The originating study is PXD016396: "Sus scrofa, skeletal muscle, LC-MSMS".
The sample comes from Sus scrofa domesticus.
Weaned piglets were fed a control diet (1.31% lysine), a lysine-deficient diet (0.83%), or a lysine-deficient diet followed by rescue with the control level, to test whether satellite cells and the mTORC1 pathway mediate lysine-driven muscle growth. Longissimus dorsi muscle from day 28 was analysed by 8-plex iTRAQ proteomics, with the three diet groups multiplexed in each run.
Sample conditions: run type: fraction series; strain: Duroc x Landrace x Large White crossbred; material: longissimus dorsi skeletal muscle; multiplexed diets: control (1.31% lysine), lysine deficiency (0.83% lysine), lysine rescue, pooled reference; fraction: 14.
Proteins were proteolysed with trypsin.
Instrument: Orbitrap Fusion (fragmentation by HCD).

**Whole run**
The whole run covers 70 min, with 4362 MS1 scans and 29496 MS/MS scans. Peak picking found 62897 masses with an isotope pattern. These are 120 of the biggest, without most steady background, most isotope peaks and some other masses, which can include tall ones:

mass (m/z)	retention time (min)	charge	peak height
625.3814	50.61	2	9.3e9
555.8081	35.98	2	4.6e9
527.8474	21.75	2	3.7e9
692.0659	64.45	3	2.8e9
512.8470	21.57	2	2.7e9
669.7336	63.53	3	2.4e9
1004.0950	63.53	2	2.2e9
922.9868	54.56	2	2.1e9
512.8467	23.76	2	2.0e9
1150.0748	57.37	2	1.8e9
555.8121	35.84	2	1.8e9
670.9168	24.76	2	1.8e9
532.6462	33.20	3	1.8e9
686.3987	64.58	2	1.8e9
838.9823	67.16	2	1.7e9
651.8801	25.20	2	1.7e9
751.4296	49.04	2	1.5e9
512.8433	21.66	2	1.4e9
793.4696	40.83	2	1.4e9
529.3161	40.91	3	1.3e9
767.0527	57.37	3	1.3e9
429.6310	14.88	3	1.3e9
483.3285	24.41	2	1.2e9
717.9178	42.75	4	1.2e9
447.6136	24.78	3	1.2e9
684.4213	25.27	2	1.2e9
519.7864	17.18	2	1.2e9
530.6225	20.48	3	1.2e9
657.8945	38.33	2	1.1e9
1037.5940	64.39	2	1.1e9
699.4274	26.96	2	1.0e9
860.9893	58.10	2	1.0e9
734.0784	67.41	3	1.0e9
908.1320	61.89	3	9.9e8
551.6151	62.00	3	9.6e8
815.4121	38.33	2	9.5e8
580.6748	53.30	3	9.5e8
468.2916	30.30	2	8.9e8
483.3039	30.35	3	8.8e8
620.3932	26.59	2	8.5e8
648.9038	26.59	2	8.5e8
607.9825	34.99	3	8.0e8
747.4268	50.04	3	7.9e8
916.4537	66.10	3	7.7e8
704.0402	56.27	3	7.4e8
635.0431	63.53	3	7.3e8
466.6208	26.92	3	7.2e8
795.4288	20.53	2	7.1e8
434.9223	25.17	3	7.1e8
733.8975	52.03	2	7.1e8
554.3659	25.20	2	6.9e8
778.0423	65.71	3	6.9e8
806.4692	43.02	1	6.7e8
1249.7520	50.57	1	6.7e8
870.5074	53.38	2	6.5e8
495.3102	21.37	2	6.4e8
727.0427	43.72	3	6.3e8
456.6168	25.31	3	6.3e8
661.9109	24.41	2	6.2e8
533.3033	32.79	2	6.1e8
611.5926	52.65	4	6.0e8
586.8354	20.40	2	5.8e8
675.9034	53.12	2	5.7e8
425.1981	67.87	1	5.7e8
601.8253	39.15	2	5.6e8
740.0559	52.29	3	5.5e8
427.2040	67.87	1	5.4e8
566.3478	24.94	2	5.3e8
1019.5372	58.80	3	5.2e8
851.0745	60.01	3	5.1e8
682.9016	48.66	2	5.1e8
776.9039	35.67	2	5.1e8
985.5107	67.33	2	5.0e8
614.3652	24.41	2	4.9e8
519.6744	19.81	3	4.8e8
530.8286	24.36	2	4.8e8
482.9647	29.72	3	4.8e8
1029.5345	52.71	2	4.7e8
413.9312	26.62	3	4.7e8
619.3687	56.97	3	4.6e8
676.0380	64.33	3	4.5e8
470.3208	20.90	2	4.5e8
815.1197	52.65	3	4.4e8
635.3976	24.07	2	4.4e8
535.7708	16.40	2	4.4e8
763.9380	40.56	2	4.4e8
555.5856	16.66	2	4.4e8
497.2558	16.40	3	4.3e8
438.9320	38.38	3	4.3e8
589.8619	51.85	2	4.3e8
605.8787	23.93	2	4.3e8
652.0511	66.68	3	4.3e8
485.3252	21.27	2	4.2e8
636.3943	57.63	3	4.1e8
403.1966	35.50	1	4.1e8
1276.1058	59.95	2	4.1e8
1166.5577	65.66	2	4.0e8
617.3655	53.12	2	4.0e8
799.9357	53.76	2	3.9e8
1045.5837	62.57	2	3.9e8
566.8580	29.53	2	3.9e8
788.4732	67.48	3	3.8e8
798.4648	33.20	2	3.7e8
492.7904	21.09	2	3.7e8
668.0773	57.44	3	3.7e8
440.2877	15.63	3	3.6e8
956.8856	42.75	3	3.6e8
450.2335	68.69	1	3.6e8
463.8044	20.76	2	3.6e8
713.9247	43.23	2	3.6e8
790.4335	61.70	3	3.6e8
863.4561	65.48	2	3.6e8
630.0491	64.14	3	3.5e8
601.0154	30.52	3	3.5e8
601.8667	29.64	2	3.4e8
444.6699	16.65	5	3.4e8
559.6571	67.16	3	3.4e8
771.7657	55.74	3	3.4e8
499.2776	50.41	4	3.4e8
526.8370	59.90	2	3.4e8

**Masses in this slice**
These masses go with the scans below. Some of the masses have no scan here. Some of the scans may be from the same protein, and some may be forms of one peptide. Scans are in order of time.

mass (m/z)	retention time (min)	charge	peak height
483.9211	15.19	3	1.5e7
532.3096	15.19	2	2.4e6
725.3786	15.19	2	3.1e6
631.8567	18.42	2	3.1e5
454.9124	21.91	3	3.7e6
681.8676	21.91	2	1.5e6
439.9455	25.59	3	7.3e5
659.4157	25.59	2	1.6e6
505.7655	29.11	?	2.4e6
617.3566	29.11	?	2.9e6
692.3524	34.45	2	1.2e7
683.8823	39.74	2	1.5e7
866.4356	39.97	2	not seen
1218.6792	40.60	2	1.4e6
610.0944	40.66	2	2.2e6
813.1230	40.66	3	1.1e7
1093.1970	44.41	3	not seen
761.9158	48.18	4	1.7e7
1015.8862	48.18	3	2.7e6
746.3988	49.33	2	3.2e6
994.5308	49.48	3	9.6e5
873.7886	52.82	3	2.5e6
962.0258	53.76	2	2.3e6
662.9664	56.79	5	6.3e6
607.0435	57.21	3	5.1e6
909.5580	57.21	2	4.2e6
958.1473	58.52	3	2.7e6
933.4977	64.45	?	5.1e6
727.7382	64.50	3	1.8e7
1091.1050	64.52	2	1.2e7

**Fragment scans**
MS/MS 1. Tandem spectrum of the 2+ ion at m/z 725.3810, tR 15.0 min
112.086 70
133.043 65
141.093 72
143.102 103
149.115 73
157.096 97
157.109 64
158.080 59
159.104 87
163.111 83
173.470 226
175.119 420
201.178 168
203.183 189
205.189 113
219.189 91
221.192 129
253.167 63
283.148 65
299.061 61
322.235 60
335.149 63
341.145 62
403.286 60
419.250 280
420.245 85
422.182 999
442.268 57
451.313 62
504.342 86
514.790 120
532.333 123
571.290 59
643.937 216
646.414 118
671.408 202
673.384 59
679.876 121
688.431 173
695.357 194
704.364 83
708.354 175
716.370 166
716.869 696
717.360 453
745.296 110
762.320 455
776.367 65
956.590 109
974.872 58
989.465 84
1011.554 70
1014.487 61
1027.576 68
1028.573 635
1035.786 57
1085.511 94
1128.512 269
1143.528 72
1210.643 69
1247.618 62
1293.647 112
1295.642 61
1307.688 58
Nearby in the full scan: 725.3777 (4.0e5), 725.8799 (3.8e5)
Fragment annotation:
112.086 → immonium R-NH3
133.043 → immonium C(cam)
157.109 → y_1-H2O
175.119 → y_1
335.149 → y_2
341.145 → int(PQD)
419.250 → b_1
422.182 → y_3
504.342 → a_2
514.790 → b_6^2
532.333 → b_2
671.408 → b_3-NH3
688.431 → b_3
716.370 → precursor-H2O^2
716.869 → precursor-NH3^2
745.296 → y_6-NH3
762.320 → y_6
1011.554 → b_6-NH3
1014.487 → y_8-NH3
1028.573 → b_6
Rank 1: (itraq8)-NLRPQDSC(cam)R (fairly high, 95%)
Protein: Obscurin (A0A480NF45)

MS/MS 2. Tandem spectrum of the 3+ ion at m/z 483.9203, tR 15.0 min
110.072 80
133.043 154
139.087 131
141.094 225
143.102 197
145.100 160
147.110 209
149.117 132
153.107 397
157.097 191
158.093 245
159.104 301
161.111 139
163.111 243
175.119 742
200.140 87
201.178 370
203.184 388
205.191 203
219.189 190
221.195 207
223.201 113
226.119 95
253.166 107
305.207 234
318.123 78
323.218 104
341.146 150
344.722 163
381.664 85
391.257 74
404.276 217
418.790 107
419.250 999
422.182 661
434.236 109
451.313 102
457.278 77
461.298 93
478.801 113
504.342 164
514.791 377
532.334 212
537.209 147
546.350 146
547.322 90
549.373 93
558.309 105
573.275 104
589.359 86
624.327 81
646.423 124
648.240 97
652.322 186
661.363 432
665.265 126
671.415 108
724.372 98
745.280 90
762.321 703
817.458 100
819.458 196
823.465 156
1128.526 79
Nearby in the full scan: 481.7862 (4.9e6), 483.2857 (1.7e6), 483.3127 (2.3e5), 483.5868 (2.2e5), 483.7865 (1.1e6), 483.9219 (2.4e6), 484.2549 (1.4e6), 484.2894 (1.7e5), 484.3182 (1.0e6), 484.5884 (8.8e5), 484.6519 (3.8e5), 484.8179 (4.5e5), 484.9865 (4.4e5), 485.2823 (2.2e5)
The same neutral mass as scan 1, in a different charge state and at about the same time. Shared peaks include that scan's b_1, b_2, b_6^2, y_1, y_3 and y_6.
Fragment annotation:
133.043 → immonium C(cam)
158.093 → y_1-NH3
175.119 → y_1
226.119 → int(PQ)
318.123 → y_2-NH3
341.146 → int(PQD)
344.722 → b_3^2
381.664 → y_6^2
391.257 → a_1
419.250 → b_1
422.182 → y_3
457.278 → b_5^2
504.342 → a_2
514.791 → b_6^2
532.334 → b_2
537.209 → y_4
558.309 → b_7^2
648.240 → y_5-NH3
665.265 → y_5
671.415 → b_3-NH3
745.280 → y_6-NH3
762.321 → y_6
Rank 1: (itraq8)-NLRPQDSC(cam)R (high, 99%)
Protein: Obscurin (A0A480NF45)

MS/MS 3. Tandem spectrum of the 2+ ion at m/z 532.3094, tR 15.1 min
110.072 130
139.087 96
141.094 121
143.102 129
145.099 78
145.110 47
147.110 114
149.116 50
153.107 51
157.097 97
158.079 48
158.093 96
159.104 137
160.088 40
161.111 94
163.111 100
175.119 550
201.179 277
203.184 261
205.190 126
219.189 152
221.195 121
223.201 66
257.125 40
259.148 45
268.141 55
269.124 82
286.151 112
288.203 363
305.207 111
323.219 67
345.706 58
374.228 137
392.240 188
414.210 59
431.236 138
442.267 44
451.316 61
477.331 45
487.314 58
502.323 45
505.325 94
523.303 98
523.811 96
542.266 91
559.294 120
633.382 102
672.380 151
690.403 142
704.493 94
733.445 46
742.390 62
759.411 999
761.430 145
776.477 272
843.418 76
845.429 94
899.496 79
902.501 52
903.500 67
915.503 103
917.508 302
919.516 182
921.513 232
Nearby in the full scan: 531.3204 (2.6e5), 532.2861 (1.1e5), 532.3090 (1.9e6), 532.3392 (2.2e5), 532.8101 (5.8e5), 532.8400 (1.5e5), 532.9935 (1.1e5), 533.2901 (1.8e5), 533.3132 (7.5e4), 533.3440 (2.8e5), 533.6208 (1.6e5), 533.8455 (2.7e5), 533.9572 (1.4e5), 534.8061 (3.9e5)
Fragment annotation:
158.093 → y_1-NH3
175.119 → y_1
257.125 → int(QGA)
286.151 → y_2-NH3
392.240 → b_1
414.210 → y_4-NH3
431.236 → y_4
477.331 → a_2
487.314 → b_2-H2O
505.325 → b_2
523.303 → precursor-H2O^2
542.266 → y_5-NH3
559.294 → y_5
633.382 → b_3
672.380 → y_6
690.403 → b_4
Rank 1: (itraq8)-SLQGAQR (high, 98%)
Protein: Obscurin (A0A480NF45)

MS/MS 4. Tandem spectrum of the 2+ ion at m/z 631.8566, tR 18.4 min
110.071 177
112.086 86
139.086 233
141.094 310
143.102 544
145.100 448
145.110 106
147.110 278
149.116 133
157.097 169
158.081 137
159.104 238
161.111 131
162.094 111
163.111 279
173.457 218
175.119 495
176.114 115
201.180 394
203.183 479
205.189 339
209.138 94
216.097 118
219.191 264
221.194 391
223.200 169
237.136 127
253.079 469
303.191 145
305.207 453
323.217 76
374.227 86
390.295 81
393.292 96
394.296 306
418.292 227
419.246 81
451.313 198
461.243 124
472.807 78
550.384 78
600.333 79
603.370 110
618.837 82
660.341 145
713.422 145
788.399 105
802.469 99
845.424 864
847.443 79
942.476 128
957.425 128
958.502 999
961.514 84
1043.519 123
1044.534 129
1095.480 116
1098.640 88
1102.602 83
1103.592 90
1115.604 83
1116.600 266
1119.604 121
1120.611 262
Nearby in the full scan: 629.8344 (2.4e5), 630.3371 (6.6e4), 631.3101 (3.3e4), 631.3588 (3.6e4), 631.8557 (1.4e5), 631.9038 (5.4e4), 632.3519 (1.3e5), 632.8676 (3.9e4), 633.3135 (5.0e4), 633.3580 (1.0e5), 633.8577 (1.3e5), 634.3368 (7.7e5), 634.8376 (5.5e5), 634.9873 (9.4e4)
Fragment annotation:
112.086 → immonium R-NH3
175.119 → y_1
390.295 → a_1
418.292 → b_1
461.243 → y_4
603.370 → b_3
660.341 → y_6
788.399 → y_7
802.469 → b_5
845.424 → y_8
Rank 1: (itraq8)-IGQAQSQAR (high, 98%)
Protein: Obscurin (A0A480NF45)

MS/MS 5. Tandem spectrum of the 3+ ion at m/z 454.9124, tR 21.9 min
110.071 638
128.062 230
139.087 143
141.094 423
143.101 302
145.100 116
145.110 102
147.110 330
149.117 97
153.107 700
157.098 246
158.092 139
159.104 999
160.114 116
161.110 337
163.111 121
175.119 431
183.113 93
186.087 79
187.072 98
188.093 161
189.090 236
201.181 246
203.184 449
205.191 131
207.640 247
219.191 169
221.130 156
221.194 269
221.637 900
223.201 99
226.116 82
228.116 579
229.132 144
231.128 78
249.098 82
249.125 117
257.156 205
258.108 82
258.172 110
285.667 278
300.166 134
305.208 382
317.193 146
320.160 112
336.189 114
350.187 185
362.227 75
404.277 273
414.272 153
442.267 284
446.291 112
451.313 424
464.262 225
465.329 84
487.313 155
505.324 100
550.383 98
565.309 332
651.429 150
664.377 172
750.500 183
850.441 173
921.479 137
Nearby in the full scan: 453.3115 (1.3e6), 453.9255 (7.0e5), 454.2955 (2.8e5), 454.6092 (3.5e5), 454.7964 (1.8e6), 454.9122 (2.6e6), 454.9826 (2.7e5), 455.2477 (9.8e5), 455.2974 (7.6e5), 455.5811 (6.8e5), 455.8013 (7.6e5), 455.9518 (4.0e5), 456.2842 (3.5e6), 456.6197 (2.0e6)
Fragment annotation:
110.071 → immonium H
158.092 → y_1-NH3
175.119 → y_1
221.637 → b_1^2
229.132 → y_2-NH3
257.156 → b_2^2
258.108 → int(AGE)
285.667 → b_3^2
300.166 → y_3-NH3
317.193 → y_3
320.160 → int(TFA)
350.187 → b_4^2
414.272 → a_1
442.267 → b_1
464.262 → y_4
565.309 → y_5
664.377 → y_6
850.441 → y_8
921.479 → y_9
Rank 1: (itraq8)-HAGEVTFAAR (fairly high, 90%)
Protein: Obscurin (A0A480NF45)

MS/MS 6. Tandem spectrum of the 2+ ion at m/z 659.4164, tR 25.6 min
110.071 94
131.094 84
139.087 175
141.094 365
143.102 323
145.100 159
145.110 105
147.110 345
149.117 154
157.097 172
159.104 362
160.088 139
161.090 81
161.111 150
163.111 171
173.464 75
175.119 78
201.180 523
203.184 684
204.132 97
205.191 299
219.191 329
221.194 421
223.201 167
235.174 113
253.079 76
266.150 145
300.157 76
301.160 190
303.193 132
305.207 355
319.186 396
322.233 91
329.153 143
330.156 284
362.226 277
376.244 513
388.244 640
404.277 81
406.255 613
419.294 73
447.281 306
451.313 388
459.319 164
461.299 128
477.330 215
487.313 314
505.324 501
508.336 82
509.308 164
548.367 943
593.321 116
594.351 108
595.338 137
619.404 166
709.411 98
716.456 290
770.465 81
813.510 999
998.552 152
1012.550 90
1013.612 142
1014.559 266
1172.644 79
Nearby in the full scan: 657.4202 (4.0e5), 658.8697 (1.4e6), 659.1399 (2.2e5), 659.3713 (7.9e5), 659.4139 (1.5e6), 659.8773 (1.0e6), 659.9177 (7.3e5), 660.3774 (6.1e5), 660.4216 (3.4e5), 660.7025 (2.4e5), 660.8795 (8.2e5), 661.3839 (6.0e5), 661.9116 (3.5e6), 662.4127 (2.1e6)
Fragment annotation:
406.255 → b_1
451.313 → y_1
477.330 → a_2
487.313 → b_2-H2O
505.324 → b_2
548.367 → y_2
619.404 → y_3
716.456 → y_4
770.465 → b_5
813.510 → y_5
Rank 1: (itraq8)-TVPPAPK(itraq8) (high, 99%)
Protein: Obscurin (A0A480NF45)

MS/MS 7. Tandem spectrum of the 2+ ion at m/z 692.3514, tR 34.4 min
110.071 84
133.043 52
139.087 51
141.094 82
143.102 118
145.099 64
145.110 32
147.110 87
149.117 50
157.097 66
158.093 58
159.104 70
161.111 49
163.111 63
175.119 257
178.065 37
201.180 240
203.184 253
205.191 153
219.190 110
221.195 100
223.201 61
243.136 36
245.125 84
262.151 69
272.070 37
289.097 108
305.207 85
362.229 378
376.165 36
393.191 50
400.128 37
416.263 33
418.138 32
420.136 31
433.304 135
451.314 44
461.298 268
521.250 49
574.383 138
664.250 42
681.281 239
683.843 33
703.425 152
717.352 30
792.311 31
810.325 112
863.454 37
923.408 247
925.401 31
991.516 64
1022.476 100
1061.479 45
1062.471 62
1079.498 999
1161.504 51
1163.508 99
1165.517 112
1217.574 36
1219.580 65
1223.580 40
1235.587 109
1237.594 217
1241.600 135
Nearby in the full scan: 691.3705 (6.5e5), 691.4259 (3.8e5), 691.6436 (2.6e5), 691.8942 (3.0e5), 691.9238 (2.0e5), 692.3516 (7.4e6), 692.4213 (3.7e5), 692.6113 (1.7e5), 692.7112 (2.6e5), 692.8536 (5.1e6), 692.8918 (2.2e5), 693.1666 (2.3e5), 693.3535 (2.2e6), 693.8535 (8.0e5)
Fragment annotation:
133.043 → immonium C(cam)
158.093 → y_1-NH3
175.119 → y_1
245.125 → y_2-NH3
262.151 → y_2
362.229 → b_1
376.165 → y_3-NH3
393.191 → y_3
400.128 → int(EC(cam)Q-H2O)
418.138 → int(EC(cam)Q)
420.136 → int(C(cam)QM)
433.304 → a_2
461.298 → b_2
521.250 → y_4
574.383 → b_3
664.250 → y_5-NH3
681.281 → y_5
683.843 → precursor-NH3^2
703.425 → b_4
792.311 → y_6-H2O
810.325 → y_6
863.454 → b_5
923.408 → y_7
991.516 → b_6
1022.476 → y_8
Rank 1: (itraq8)-GVLEC(cam)QMSR (high, 99%)
Protein: Obscurin (A0A480NF45)

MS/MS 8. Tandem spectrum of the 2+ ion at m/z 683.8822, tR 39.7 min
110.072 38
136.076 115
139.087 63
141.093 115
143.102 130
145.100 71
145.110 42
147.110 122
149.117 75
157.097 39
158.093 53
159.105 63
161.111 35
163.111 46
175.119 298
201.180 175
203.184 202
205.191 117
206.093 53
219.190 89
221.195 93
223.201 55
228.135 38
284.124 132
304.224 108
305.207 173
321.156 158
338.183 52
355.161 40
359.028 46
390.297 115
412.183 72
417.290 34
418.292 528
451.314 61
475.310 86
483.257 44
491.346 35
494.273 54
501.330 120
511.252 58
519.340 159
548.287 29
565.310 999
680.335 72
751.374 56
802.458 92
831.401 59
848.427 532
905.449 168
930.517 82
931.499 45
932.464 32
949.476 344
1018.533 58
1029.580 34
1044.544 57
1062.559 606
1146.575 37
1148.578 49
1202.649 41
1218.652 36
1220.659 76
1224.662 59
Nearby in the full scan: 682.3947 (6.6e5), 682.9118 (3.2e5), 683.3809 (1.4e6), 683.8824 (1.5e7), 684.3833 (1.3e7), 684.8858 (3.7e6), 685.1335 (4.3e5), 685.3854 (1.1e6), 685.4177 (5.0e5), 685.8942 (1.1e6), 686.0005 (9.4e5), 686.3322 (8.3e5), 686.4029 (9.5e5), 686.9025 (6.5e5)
Fragment annotation:
136.076 → immonium Y
157.097 → int(GV)
158.093 → y_1-NH3
175.119 → y_1
228.135 → int(AGV)
284.124 → int(PAD)
321.156 → y_2-NH3
338.183 → y_2
355.161 → int(PADA)
390.297 → a_1
412.183 → int(PADAG)
418.292 → b_1
491.346 → a_2
494.273 → y_4
501.330 → b_2-H2O
511.252 → int(PADAGV)
519.340 → b_2
548.287 → y_5-NH3
565.310 → y_5
680.335 → y_6
751.374 → y_7
802.458 → b_5
831.401 → y_8-NH3
848.427 → y_8
930.517 → b_7
949.476 → y_9
1029.580 → b_8
Rank 1: (itraq8)-LTPADAGVYR (high, 99%)
Protein: Obscurin (A0A480NF45)

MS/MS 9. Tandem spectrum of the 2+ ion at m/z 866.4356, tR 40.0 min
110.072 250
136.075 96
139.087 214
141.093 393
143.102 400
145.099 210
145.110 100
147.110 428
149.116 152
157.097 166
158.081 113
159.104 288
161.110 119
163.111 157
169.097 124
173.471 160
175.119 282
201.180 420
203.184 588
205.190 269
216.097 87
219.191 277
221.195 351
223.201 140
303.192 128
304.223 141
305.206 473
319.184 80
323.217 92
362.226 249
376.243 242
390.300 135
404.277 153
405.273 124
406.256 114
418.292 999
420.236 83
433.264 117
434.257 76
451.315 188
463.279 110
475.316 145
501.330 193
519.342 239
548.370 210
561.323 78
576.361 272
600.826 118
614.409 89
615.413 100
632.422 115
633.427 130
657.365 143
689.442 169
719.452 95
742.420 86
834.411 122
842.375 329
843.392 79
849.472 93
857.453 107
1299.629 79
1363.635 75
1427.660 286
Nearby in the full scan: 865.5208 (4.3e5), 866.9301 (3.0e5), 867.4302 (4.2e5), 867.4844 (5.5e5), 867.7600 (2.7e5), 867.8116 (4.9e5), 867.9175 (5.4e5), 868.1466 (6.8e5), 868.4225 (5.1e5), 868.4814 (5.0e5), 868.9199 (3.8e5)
Fragment annotation: nothing assigned
Rank 1: none found

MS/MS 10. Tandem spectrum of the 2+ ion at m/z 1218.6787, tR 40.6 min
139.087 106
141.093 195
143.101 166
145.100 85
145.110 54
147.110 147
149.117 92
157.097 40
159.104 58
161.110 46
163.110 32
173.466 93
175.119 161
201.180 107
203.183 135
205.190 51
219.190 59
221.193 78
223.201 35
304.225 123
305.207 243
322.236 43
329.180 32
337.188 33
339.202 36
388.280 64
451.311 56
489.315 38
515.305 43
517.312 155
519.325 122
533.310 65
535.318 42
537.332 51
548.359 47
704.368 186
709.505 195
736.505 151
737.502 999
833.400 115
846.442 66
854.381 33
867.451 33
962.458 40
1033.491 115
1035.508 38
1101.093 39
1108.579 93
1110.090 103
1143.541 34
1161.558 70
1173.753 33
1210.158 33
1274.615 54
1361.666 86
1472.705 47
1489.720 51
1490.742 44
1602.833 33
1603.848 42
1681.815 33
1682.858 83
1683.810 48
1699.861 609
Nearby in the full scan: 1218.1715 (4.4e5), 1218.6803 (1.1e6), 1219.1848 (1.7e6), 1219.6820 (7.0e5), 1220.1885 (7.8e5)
Fragment annotation:
175.119 → y_1
329.180 → int(LQS)
339.202 → int(PLQ)
533.310 → y_5
704.368 → y_7
709.505 → a_1
737.502 → b_1
833.400 → y_8
962.458 → y_9
1033.491 → y_10
1143.541 → y_11-H2O
1161.558 → y_11
1210.158 → precursor-NH3^2
1274.615 → y_12
1361.666 → y_13
1472.705 → y_14-NH3
1489.720 → y_14
1602.833 → y_15
1603.848 → y_15 13C
1682.858 → y_16-NH3
1699.861 → y_16
Rank 1: (itraq8)-K(itraq8)PLQSLQAEEGNSASLR (high, 99%)
Protein: Obscurin (A0A480NF45)

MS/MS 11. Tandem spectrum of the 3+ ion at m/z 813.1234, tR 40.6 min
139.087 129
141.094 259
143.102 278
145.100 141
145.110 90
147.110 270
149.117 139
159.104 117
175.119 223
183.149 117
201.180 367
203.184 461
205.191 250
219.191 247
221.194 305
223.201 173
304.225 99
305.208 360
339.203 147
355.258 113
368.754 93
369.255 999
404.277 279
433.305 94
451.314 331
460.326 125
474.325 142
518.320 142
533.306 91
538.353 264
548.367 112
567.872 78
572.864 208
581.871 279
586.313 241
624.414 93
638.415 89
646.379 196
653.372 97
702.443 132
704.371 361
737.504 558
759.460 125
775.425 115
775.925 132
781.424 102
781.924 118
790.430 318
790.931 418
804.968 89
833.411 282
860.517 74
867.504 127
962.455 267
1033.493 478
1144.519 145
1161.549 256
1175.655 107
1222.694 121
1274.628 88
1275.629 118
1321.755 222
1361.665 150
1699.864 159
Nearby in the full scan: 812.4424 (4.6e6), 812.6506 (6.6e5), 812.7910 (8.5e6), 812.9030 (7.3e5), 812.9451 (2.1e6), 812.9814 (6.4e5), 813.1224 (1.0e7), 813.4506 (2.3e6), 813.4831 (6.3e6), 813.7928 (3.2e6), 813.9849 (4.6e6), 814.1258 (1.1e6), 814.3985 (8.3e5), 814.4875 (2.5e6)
Fragment annotation:
175.119 → y_1
339.203 → int(PLQ)
369.255 → b_1^2
474.325 → b_3^2
533.306 → y_5
538.353 → b_4^2
572.864 → b_5-H2O^2
581.871 → b_5^2
638.415 → b_6^2
702.443 → b_7^2
704.371 → y_7
737.504 → b_1
833.411 → y_8
962.455 → y_9
1033.493 → y_10
1144.519 → y_11-NH3
1161.549 → y_11
1274.628 → y_12
1275.629 → y_12 13C
1361.665 → y_13
1699.864 → y_16
Rank 1: (itraq8)-K(itraq8)PLQSLQAEEGNSASLR selected as M+1 (high, 99%)
Protein: Obscurin (A0A480NF45)

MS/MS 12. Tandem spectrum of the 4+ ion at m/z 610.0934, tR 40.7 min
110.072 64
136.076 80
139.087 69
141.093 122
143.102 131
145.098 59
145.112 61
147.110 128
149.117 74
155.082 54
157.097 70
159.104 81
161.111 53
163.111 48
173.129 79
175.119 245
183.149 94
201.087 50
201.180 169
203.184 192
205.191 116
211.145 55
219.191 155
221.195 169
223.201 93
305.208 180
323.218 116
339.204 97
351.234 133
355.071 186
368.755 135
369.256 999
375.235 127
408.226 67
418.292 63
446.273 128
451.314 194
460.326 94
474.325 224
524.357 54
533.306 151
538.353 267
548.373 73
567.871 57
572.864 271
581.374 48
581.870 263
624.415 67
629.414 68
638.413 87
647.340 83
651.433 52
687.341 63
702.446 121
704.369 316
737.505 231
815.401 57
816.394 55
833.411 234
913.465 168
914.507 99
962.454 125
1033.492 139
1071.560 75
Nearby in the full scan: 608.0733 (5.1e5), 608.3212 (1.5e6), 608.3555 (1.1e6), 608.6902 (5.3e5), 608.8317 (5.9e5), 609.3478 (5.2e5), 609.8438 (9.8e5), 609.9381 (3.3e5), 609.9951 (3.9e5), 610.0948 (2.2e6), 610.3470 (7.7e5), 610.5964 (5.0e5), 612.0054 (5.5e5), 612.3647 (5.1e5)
Fragment annotation:
175.119 → y_1
183.149 → int(PL-CO)
201.087 → int(AE)
211.145 → int(PL)
339.204 → int(PLQ)
369.256 → b_1^2
375.235 → y_3
446.273 → y_4
474.325 → b_3^2
533.306 → y_5
538.353 → b_4^2
572.864 → b_5-H2O^2
581.870 → b_5^2
629.414 → b_6-H2O^2
638.413 → b_6^2
647.340 → y_6
687.341 → y_7-NH3
702.446 → b_7^2
704.369 → y_7
737.505 → b_1
815.401 → y_8-H2O
816.394 → y_8-NH3
833.411 → y_8
962.454 → y_9
1033.492 → y_10
Rank 1: (itraq8)-K(itraq8)PLQSLQAEEGNSASLR selected as M+1 (high, 99%)
Protein: Obscurin (A0A480NF45)

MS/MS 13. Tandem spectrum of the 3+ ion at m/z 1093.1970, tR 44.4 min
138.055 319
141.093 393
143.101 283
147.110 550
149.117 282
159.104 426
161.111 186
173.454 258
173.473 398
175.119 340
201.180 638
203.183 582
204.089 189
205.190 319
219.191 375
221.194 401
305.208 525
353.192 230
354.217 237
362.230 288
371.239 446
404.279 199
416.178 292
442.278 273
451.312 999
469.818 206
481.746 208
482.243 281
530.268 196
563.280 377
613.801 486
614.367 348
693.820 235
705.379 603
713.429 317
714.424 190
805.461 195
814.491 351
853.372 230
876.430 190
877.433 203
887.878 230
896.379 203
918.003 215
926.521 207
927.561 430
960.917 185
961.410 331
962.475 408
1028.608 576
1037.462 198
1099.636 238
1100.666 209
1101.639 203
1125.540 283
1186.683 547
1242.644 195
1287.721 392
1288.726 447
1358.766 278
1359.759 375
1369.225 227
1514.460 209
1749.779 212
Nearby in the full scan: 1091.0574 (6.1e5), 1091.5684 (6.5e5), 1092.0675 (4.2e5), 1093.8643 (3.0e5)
Fragment annotation:
175.119 → y_1
353.192 → b_3^2
354.217 → y_3-NH3
371.239 → y_3
442.278 → y_4
481.746 → b_6^2
563.280 → b_7^2
613.801 → b_8^2
614.367 → y_6
693.820 → b_9^2
705.379 → b_3
713.429 → y_7
814.491 → y_8
887.878 → b_13-NH3^2
896.379 → b_13^2
927.561 → y_9
962.475 → b_6
1028.608 → y_10
1037.462 → b_16-H2O^2
1099.636 → y_11
1125.540 → b_7
1186.683 → y_12
1287.721 → y_13
1288.726 → y_13 13C
1358.766 → y_14
1359.759 → y_14 13C
Rank 1: (itraq8)-REDAGEYTC(cam)TC(cam)GSQATSATLTVTAAPVR (high, 99%)
Protein: Obscurin (A0A480NF45)

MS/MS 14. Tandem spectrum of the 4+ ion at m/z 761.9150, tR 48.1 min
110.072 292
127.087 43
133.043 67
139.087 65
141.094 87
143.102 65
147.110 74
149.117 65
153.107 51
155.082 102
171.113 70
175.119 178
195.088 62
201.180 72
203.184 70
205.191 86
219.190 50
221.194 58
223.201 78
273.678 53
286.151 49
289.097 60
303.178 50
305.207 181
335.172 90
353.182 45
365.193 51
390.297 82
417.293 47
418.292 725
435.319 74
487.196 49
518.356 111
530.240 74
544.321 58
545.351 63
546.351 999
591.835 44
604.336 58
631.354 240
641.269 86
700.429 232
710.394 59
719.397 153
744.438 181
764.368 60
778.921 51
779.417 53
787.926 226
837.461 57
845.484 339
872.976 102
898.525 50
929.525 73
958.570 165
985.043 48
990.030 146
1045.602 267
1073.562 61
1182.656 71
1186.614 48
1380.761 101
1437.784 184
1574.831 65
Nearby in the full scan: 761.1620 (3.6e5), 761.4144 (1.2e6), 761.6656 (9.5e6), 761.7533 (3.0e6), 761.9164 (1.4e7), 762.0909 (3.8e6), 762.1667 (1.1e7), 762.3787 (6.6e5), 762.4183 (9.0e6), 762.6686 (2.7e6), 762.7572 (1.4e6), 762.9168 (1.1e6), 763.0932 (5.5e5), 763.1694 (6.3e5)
Fragment annotation:
110.072 → immonium H
127.087 → int(PG-CO)
133.043 → immonium C(cam)
155.082 → int(PG)
171.113 → int(AV)
175.119 → y_1
195.088 → int(HG)
286.151 → y_2-NH3
289.097 → int(C(cam)Q)
303.178 → y_2
353.182 → int(PGPT)
365.193 → int(AVHG)
390.297 → a_1
418.292 → b_1
487.196 → int(PTC(cam)Q)
518.356 → a_2
544.321 → y_4
546.351 → b_2
591.835 → y_10^2
631.354 → y_5
641.269 → int(PGPTC(cam)Q)
700.429 → b_4
710.394 → y_13-H2O^2
719.397 → y_13^2
744.438 → y_6
778.921 → y_14-H2O^2
779.417 → y_14-NH3^2
787.926 → y_14^2
837.461 → y_15^2
845.484 → y_7
872.976 → y_16^2
898.525 → b_6
929.525 → y_17^2
958.570 → y_8
985.043 → y_18-NH3^2
1045.602 → y_9
1073.562 → y_19^2
1182.656 → y_10
1186.614 → b_8
1380.761 → y_12
1437.784 → y_13
1574.831 → y_14
Rank 1: (itraq8)-LQPGPTC(cam)QLAVHGPTHSLTLSQLQR selected as M+1 (high, 99%)
Protein: Obscurin (A0A480NF45)

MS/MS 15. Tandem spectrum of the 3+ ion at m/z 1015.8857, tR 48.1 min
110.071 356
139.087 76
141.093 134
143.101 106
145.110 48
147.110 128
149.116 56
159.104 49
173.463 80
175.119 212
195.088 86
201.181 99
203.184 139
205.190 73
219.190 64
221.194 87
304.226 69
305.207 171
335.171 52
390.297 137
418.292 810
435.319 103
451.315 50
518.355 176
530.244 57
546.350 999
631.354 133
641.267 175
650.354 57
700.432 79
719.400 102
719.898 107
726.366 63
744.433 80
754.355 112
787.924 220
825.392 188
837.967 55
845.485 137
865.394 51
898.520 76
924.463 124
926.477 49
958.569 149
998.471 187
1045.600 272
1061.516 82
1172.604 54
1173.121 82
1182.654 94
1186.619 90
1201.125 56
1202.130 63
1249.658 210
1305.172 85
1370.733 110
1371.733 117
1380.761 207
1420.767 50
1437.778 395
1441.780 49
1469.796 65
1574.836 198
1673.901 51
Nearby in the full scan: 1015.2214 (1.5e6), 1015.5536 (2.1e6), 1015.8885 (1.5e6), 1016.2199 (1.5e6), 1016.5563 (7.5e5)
Fragment annotation:
110.071 → immonium H
175.119 → y_1
195.088 → int(HG)
390.297 → a_1
418.292 → b_1
518.355 → a_2
546.350 → b_2
631.354 → y_5
641.267 → int(PGPTC(cam)Q)
700.432 → b_4
719.400 → y_13^2
719.898 → y_13^2 13C
744.433 → y_6
787.924 → y_14^2
845.485 → y_7
898.520 → b_6
958.569 → y_8
1045.600 → y_9
1172.604 → y_21^2
1182.654 → y_10
1186.619 → b_8
1201.125 → y_22^2
1249.658 → y_23^2
1305.172 → y_24-NH3^2
1370.733 → b_10
1371.733 → b_10 13C
1380.761 → y_12
1420.767 → y_13-NH3
1437.778 → y_13
1469.796 → b_11
1574.836 → y_14
1673.901 → y_15
Rank 1: (itraq8)-LQPGPTC(cam)QLAVHGPTHSLTLSQLQR selected as M+2 (high, 99%)
Protein: Obscurin (A0A480NF45)

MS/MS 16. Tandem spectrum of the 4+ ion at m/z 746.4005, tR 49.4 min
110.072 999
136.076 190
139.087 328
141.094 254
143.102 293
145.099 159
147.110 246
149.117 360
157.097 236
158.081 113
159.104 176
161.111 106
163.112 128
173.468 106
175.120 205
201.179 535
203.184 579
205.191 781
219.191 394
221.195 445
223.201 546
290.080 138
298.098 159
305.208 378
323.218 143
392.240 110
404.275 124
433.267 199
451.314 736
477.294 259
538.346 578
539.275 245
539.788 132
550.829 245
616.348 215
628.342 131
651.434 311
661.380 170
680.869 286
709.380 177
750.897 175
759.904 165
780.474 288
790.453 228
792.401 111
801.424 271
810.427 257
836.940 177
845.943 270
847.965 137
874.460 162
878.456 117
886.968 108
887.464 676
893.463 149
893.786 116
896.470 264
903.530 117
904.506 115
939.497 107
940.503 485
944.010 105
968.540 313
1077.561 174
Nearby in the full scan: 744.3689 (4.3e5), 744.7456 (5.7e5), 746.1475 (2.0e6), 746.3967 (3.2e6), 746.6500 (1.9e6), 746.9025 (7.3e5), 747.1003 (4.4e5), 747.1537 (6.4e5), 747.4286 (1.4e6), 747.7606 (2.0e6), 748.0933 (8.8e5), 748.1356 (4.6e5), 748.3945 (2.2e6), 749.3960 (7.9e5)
Fragment annotation:
110.072 → immonium H
290.080 → int(C(cam)E)
298.098 → int(HC(cam))
392.240 → b_1
451.314 → y_1
477.294 → b_3^2
538.346 → y_2
550.829 → b_4^2
616.348 → b_5^2
651.434 → y_3
680.869 → b_6^2
709.380 → b_7^2
750.897 → b_8-H2O^2
759.904 → b_8^2
780.474 → y_4
801.424 → b_9-H2O^2
810.427 → b_9^2
836.940 → b_10-H2O^2
845.943 → b_10^2
887.464 → b_11-H2O^2
896.470 → b_11^2
940.503 → y_5
944.010 → b_12-H2O^2
1077.561 → y_6
Rank 1: (itraq8)-SK(itraq8)EFMEGTTATLHC(cam)ELSK(itraq8) selected as M+1 (high, 99%)
Protein: Obscurin (A0A480NF45)

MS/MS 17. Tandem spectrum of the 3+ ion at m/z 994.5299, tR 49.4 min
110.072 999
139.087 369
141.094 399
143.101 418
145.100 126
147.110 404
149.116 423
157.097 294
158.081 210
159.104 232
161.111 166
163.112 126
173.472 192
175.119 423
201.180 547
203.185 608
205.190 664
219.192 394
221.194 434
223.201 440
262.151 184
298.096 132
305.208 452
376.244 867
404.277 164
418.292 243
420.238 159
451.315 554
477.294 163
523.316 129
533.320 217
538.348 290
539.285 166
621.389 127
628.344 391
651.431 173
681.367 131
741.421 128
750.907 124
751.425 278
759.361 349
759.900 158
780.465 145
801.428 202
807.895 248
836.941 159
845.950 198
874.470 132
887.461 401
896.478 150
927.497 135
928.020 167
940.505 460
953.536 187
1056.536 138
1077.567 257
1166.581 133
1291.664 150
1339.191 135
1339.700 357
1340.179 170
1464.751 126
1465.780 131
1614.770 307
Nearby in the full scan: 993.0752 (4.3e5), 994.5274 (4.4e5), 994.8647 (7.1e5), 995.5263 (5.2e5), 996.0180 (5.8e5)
Fragment annotation:
110.072 → immonium H
451.315 → y_1
477.294 → b_3^2
538.348 → y_2
539.285 → y_6^2
651.431 → y_3
750.907 → b_8-H2O^2
759.900 → b_8^2
780.465 → y_4
801.428 → b_9-H2O^2
836.941 → b_10-H2O^2
845.950 → b_10^2
887.461 → b_11-H2O^2
896.478 → b_11^2
940.505 → y_5
1077.567 → y_6
Rank 1: (itraq8)-SK(itraq8)EFMEGTTATLHC(cam)ELSK(itraq8) (high, 99%)
Protein: Obscurin (A0A480NF45)

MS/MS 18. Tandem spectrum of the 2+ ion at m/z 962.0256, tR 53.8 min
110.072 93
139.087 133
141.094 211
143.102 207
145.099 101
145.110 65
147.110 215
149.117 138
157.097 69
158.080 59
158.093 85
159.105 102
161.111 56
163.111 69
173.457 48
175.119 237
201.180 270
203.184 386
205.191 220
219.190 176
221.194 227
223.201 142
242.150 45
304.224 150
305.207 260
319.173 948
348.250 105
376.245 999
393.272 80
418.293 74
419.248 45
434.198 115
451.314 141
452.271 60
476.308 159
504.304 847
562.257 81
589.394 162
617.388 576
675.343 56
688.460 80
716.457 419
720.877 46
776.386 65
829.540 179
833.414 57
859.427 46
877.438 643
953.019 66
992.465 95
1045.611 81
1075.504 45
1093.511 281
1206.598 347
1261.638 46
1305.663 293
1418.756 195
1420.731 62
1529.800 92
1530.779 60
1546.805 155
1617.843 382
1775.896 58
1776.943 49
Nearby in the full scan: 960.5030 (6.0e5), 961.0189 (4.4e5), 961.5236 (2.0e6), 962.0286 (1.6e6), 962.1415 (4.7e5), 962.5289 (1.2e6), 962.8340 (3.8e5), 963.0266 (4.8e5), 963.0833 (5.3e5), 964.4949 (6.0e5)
Fragment annotation:
158.093 → y_1-NH3
175.119 → y_1
242.150 → int(QL)
319.173 → y_3
348.250 → a_1
376.245 → b_1
434.198 → y_4
476.308 → a_2
504.304 → b_2
562.257 → y_5
589.394 → a_3
617.388 → b_3
675.343 → y_6
688.460 → a_4
716.457 → b_4
776.386 → y_7
829.540 → b_5
859.427 → y_8-H2O
877.438 → y_8
953.019 → precursor-NH3^2
992.465 → y_9
1045.611 → b_7
1075.504 → y_10-H2O
1093.511 → y_10
1206.598 → y_11
1305.663 → y_12
1418.756 → y_13
1529.800 → y_14-NH3
1546.805 → y_14
Rank 1: (itraq8)-AQLVITDTTLQDSGR selected as M+1 (high, 99%)
Protein: Obscurin (A0A480NF45)

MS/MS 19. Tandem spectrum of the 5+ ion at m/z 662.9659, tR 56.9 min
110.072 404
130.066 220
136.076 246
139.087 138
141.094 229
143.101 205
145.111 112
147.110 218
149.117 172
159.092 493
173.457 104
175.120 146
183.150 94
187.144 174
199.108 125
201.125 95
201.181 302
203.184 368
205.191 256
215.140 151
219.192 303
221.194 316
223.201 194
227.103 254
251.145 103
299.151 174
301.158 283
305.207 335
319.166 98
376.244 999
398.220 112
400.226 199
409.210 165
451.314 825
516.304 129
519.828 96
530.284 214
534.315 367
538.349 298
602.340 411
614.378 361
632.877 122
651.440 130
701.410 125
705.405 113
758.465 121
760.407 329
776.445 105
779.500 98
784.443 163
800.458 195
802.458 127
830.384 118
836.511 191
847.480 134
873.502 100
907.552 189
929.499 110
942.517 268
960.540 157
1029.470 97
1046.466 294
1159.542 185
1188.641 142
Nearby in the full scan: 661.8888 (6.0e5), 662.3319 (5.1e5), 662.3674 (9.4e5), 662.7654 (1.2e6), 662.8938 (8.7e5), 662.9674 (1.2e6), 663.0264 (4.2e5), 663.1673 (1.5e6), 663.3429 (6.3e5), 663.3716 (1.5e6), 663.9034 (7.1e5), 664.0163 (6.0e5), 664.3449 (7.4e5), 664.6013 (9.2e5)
Fragment annotation:
110.072 → immonium H
175.120 → y_1
376.244 → b_1
530.284 → y_4
602.340 → b_3
701.410 → b_4
758.465 → int(PLK(itraq8)D)
784.443 → b_5-H2O
802.458 → b_5
830.384 → y_7
1046.466 → y_9
1159.542 → y_10
Rank 1: (itraq8)-APEVTILEPLK(itraq8)DVHLSEGQDAHFR selected as M+1 (fairly high, 90%)
Protein: Obscurin (A0A480NF45)

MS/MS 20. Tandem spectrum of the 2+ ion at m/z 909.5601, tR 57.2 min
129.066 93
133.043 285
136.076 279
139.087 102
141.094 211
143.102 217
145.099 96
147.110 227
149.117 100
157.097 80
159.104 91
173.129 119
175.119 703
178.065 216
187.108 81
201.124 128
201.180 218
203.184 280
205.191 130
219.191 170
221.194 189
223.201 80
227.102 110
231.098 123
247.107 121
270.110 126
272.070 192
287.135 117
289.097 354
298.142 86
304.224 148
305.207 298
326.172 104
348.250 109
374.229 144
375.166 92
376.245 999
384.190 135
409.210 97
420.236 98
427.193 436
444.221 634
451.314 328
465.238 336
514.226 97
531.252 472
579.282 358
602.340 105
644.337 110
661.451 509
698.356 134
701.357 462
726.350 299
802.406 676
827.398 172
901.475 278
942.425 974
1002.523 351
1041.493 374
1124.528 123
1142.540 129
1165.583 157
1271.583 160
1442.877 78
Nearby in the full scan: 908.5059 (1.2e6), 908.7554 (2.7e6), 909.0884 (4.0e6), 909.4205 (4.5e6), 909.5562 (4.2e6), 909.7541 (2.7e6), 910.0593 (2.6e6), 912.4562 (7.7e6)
Fragment annotation: nothing assigned
Rank 1: no confident match
Seems to contain ions of: (itraq8)-C(cam)NFTDVTEC(cam)QYTVTGLSPGDR/3 at m/z 908.75, with y_1 175.119, y_4 444.221, y_5 531.252, b_2 579.282, y_6 644.337, y_7 701.357, b_3 726.350, y_8 802.406, b_4 827.398, y_9 901.475, b_5 942.425, y_10 1002.523, b_6 1041.493, b_7 1142.540, y_11 1165.583, b_8 1271.583

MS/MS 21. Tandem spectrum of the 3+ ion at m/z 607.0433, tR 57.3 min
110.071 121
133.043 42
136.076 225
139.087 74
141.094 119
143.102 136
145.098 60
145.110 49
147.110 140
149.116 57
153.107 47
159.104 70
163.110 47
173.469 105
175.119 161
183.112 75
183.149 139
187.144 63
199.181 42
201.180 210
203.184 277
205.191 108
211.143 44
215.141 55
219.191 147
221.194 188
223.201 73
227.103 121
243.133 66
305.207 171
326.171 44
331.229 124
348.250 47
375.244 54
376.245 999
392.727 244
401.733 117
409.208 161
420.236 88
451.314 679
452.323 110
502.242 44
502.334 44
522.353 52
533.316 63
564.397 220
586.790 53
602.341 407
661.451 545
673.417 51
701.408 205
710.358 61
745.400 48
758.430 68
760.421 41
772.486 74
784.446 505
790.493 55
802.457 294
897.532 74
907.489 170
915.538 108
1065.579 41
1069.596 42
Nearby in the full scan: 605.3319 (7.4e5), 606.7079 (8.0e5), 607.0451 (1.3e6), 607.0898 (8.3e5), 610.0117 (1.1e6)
Fragment annotation:
183.149 → int(PL-CO)
211.143 → int(PL)
227.103 → int(PE)
243.133 → int(LE)
326.171 → int(PEV)
331.229 → y_3^2
348.250 → a_1
376.245 → b_1
451.314 → y_1
564.397 → y_2
602.341 → b_3
661.451 → y_3
673.417 → y_9^2
701.408 → b_4
772.486 → y_4-H2O
784.446 → b_5-H2O
790.493 → y_4
802.457 → b_5
897.532 → b_6-H2O
915.538 → b_6
Rank 1: (itraq8)-APEVTILEPLK(itraq8) selected as M+1 (high, 99%)
Protein: Obscurin (A0A480NF45)

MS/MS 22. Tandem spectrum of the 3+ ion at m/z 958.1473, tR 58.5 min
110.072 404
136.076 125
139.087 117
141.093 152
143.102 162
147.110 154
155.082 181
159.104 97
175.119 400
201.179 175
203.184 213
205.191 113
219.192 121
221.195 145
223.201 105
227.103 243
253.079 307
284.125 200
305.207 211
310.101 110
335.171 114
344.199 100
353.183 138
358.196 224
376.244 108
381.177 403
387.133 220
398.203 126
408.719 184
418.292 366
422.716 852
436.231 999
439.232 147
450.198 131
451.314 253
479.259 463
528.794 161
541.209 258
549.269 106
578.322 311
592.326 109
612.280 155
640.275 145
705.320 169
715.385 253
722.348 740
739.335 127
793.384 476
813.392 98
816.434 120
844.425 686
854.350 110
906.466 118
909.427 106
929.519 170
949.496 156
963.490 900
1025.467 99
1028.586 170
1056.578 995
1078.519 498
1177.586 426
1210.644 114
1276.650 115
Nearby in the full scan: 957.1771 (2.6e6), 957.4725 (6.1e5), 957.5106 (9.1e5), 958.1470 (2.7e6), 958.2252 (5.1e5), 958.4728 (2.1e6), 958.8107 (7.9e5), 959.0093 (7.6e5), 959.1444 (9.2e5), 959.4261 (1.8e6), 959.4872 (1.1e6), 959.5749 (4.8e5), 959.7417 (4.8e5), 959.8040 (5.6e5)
Fragment annotation:
110.072 → immonium H
136.076 → immonium Y
155.082 → int(PG)
175.119 → y_1
227.103 → int(PE)
284.125 → int(GPE)
358.196 → b_3^2
381.177 → int(PGPE)
387.133 → int(PEC(cam))
418.292 → b_1
422.716 → b_4^2
439.232 → y_3
479.259 → b_5^2
528.794 → b_6^2
541.209 → int(PGPEC(cam))
578.322 → b_2
640.275 → int(PGPEC(cam)V)
705.320 → y_6-NH3
715.385 → b_3
722.348 → y_6
793.384 → y_7
816.434 → a_4
844.425 → b_4
906.466 → y_8
963.490 → y_9
1028.586 → a_6
1056.578 → b_6
1078.519 → y_10
1177.586 → y_11
1210.644 → b_8
1276.650 → y_12
Rank 1: (itraq8)-LC(cam)HELVPGPEC(cam)VVDGLAPGETYR (high, 99%)
Protein: Obscurin (A0A480NF45)

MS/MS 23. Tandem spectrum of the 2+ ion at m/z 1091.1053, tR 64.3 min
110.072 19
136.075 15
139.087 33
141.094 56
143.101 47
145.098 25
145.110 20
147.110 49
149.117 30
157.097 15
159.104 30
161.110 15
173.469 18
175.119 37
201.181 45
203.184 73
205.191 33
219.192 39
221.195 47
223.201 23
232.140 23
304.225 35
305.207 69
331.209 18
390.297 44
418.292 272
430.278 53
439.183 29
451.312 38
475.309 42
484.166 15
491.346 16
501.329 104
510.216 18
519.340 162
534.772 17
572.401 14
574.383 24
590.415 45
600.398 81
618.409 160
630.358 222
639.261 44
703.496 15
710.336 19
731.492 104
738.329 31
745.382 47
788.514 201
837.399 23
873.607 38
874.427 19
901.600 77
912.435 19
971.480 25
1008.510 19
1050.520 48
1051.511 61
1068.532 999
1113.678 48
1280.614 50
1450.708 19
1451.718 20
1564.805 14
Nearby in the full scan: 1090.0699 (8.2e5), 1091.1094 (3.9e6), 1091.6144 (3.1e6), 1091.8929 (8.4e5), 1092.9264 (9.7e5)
Fragment annotation:
157.097 → int(VG)
175.119 → y_1
232.140 → y_2
331.209 → y_3
390.297 → a_1
418.292 → b_1
430.278 → y_4
439.183 → int(DPPE)
491.346 → a_2
501.329 → b_2-H2O
510.216 → int(PPEDA)
519.340 → b_2
534.772 → y_10^2
590.415 → a_3
600.398 → b_3-H2O
618.409 → b_3
630.358 → y_6
639.261 → int(PPEDAE)
703.496 → a_4
731.492 → b_4
745.382 → y_7
788.514 → b_5
873.607 → a_6
874.427 → y_8
901.600 → b_6
971.480 → y_9
1050.520 → y_10-H2O
1051.511 → y_10-NH3
1068.532 → y_10
1113.678 → b_8
1280.614 → y_12
1450.708 → y_14
1451.718 → y_14 13C
Rank 1: (itraq8)-LTVLGLPDPPEDAEVVGR (high, 99%)
Protein: Obscurin (A0A480NF45)

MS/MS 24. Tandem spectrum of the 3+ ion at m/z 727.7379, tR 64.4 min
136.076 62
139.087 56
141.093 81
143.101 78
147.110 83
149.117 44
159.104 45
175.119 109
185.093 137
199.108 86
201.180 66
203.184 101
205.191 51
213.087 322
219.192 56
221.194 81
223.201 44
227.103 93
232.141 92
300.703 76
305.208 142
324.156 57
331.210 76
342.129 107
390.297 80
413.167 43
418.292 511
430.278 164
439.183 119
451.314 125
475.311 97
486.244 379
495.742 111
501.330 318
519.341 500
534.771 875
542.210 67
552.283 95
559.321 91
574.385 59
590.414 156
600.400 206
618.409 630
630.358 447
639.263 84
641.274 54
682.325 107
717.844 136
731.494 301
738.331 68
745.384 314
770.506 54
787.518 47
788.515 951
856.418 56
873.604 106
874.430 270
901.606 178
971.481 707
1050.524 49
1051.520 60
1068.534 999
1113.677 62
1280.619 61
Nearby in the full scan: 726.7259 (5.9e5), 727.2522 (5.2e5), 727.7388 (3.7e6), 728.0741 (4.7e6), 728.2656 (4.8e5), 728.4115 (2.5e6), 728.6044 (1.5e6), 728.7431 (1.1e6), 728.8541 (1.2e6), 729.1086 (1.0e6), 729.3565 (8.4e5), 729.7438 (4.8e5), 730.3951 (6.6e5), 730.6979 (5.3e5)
The same neutral mass as scan 23, at another charge and at about the same time. Recurring here: that scan's y_4, y_6, y_7, y_8, y_9, y_10, y_10^2 and y_12.
Fragment annotation:
175.119 → y_1
185.093 → int(PD-CO)
199.108 → int(PE-CO)
213.087 → int(PD)
227.103 → int(PE)
232.141 → y_2
324.156 → int(PPE)
331.210 → y_3
342.129 → int(PED)
413.167 → int(PEDA)
418.292 → b_1
430.278 → y_4
439.183 → int(DPPE)
486.244 → y_9^2
501.330 → b_2-H2O
519.341 → b_2
534.771 → y_10^2
542.210 → int(PEDAE)
559.321 → y_5
590.414 → a_3
600.400 → b_3-H2O
618.409 → b_3
630.358 → y_6
639.263 → int(PPEDAE)
641.274 → int(PEDAEV)
731.494 → b_4
745.384 → y_7
770.506 → b_5-H2O
788.515 → b_5
856.418 → y_8-H2O
873.604 → a_6
874.430 → y_8
901.606 → b_6
971.481 → y_9
1050.524 → y_10-H2O
1051.520 → y_10-H2O 13C
1068.534 → y_10
1113.677 → b_8
1280.619 → y_12
Rank 1: (itraq8)-LTVLGLPDPPEDAEVVGR (high, 99%)
Protein: Obscurin (A0A480NF45)

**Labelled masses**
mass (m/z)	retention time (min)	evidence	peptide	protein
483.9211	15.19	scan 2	(itraq8)-NLRPQDSC(cam)R	Obscurin (A0A480NF45)
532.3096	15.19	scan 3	(itraq8)-SLQGAQR	Obscurin (A0A480NF45)
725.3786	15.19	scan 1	(itraq8)-NLRPQDSC(cam)R	Obscurin (A0A480NF45)
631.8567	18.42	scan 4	(itraq8)-IGQAQSQAR	Obscurin (A0A480NF45)
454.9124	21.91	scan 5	(itraq8)-HAGEVTFAAR	Obscurin (A0A480NF45)
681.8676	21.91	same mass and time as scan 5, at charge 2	(itraq8)-HAGEVTFAAR	Obscurin (A0A480NF45)
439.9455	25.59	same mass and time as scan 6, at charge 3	(itraq8)-TVPPAPK(itraq8)	Obscurin (A0A480NF45)
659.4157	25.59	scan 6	(itraq8)-TVPPAPK(itraq8)	Obscurin (A0A480NF45)
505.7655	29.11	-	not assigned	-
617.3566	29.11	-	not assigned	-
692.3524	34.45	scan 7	(itraq8)-GVLEC(cam)QMSR	Obscurin (A0A480NF45)
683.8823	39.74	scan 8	(itraq8)-LTPADAGVYR	Obscurin (A0A480NF45)
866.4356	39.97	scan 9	not assigned	-
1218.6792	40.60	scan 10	(itraq8)-K(itraq8)PLQSLQAEEGNSASLR	Obscurin (A0A480NF45)
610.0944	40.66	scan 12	(itraq8)-K(itraq8)PLQSLQAEEGNSASLR selected as M+1	Obscurin (A0A480NF45)
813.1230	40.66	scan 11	(itraq8)-K(itraq8)PLQSLQAEEGNSASLR selected as M+1	Obscurin (A0A480NF45)
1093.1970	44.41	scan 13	(itraq8)-REDAGEYTC(cam)TC(cam)GSQATSATLTVTAAPVR	Obscurin (A0A480NF45)
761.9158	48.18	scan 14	(itraq8)-LQPGPTC(cam)QLAVHGPTHSLTLSQLQR selected as M+1	Obscurin (A0A480NF45)
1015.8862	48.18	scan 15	(itraq8)-LQPGPTC(cam)QLAVHGPTHSLTLSQLQR selected as M+2	Obscurin (A0A480NF45)
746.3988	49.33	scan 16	(itraq8)-SK(itraq8)EFMEGTTATLHC(cam)ELSK(itraq8) selected as M+1	Obscurin (A0A480NF45)
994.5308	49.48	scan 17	(itraq8)-SK(itraq8)EFMEGTTATLHC(cam)ELSK(itraq8)	Obscurin (A0A480NF45)
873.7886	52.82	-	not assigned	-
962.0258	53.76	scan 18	(itraq8)-AQLVITDTTLQDSGR selected as M+1	Obscurin (A0A480NF45)
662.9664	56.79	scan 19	(itraq8)-APEVTILEPLK(itraq8)DVHLSEGQDAHFR selected as M+1	Obscurin (A0A480NF45)
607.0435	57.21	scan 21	(itraq8)-APEVTILEPLK(itraq8) selected as M+1	Obscurin (A0A480NF45)
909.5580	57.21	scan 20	not assigned	-
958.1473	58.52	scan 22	(itraq8)-LC(cam)HELVPGPEC(cam)VVDGLAPGETYR	Obscurin (A0A480NF45)
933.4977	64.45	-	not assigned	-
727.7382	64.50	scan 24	(itraq8)-LTVLGLPDPPEDAEVVGR	Obscurin (A0A480NF45)
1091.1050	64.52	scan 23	(itraq8)-LTVLGLPDPPEDAEVVGR	Obscurin (A0A480NF45)

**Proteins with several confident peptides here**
- Scans 1, 2, 3, 4, 5, 6, 7, 8, 10, 11, 12, 13, 14, 15, 16, 17, 18, 19, 21, 22, 23 and 24: 16 peptides of Obscurin (A0A480NF45). These scans cover residues 1221-1245, 1466-1474, 1689-1698, 2148-2156, 2309-2323, 2529-2546, 2700-2716, 2759-2786, 3053-3076, 3209-3217, 3306-3315, 3323-3340, 3377-3399, 3429-3435 and 5801-5807 of its 6772 residues.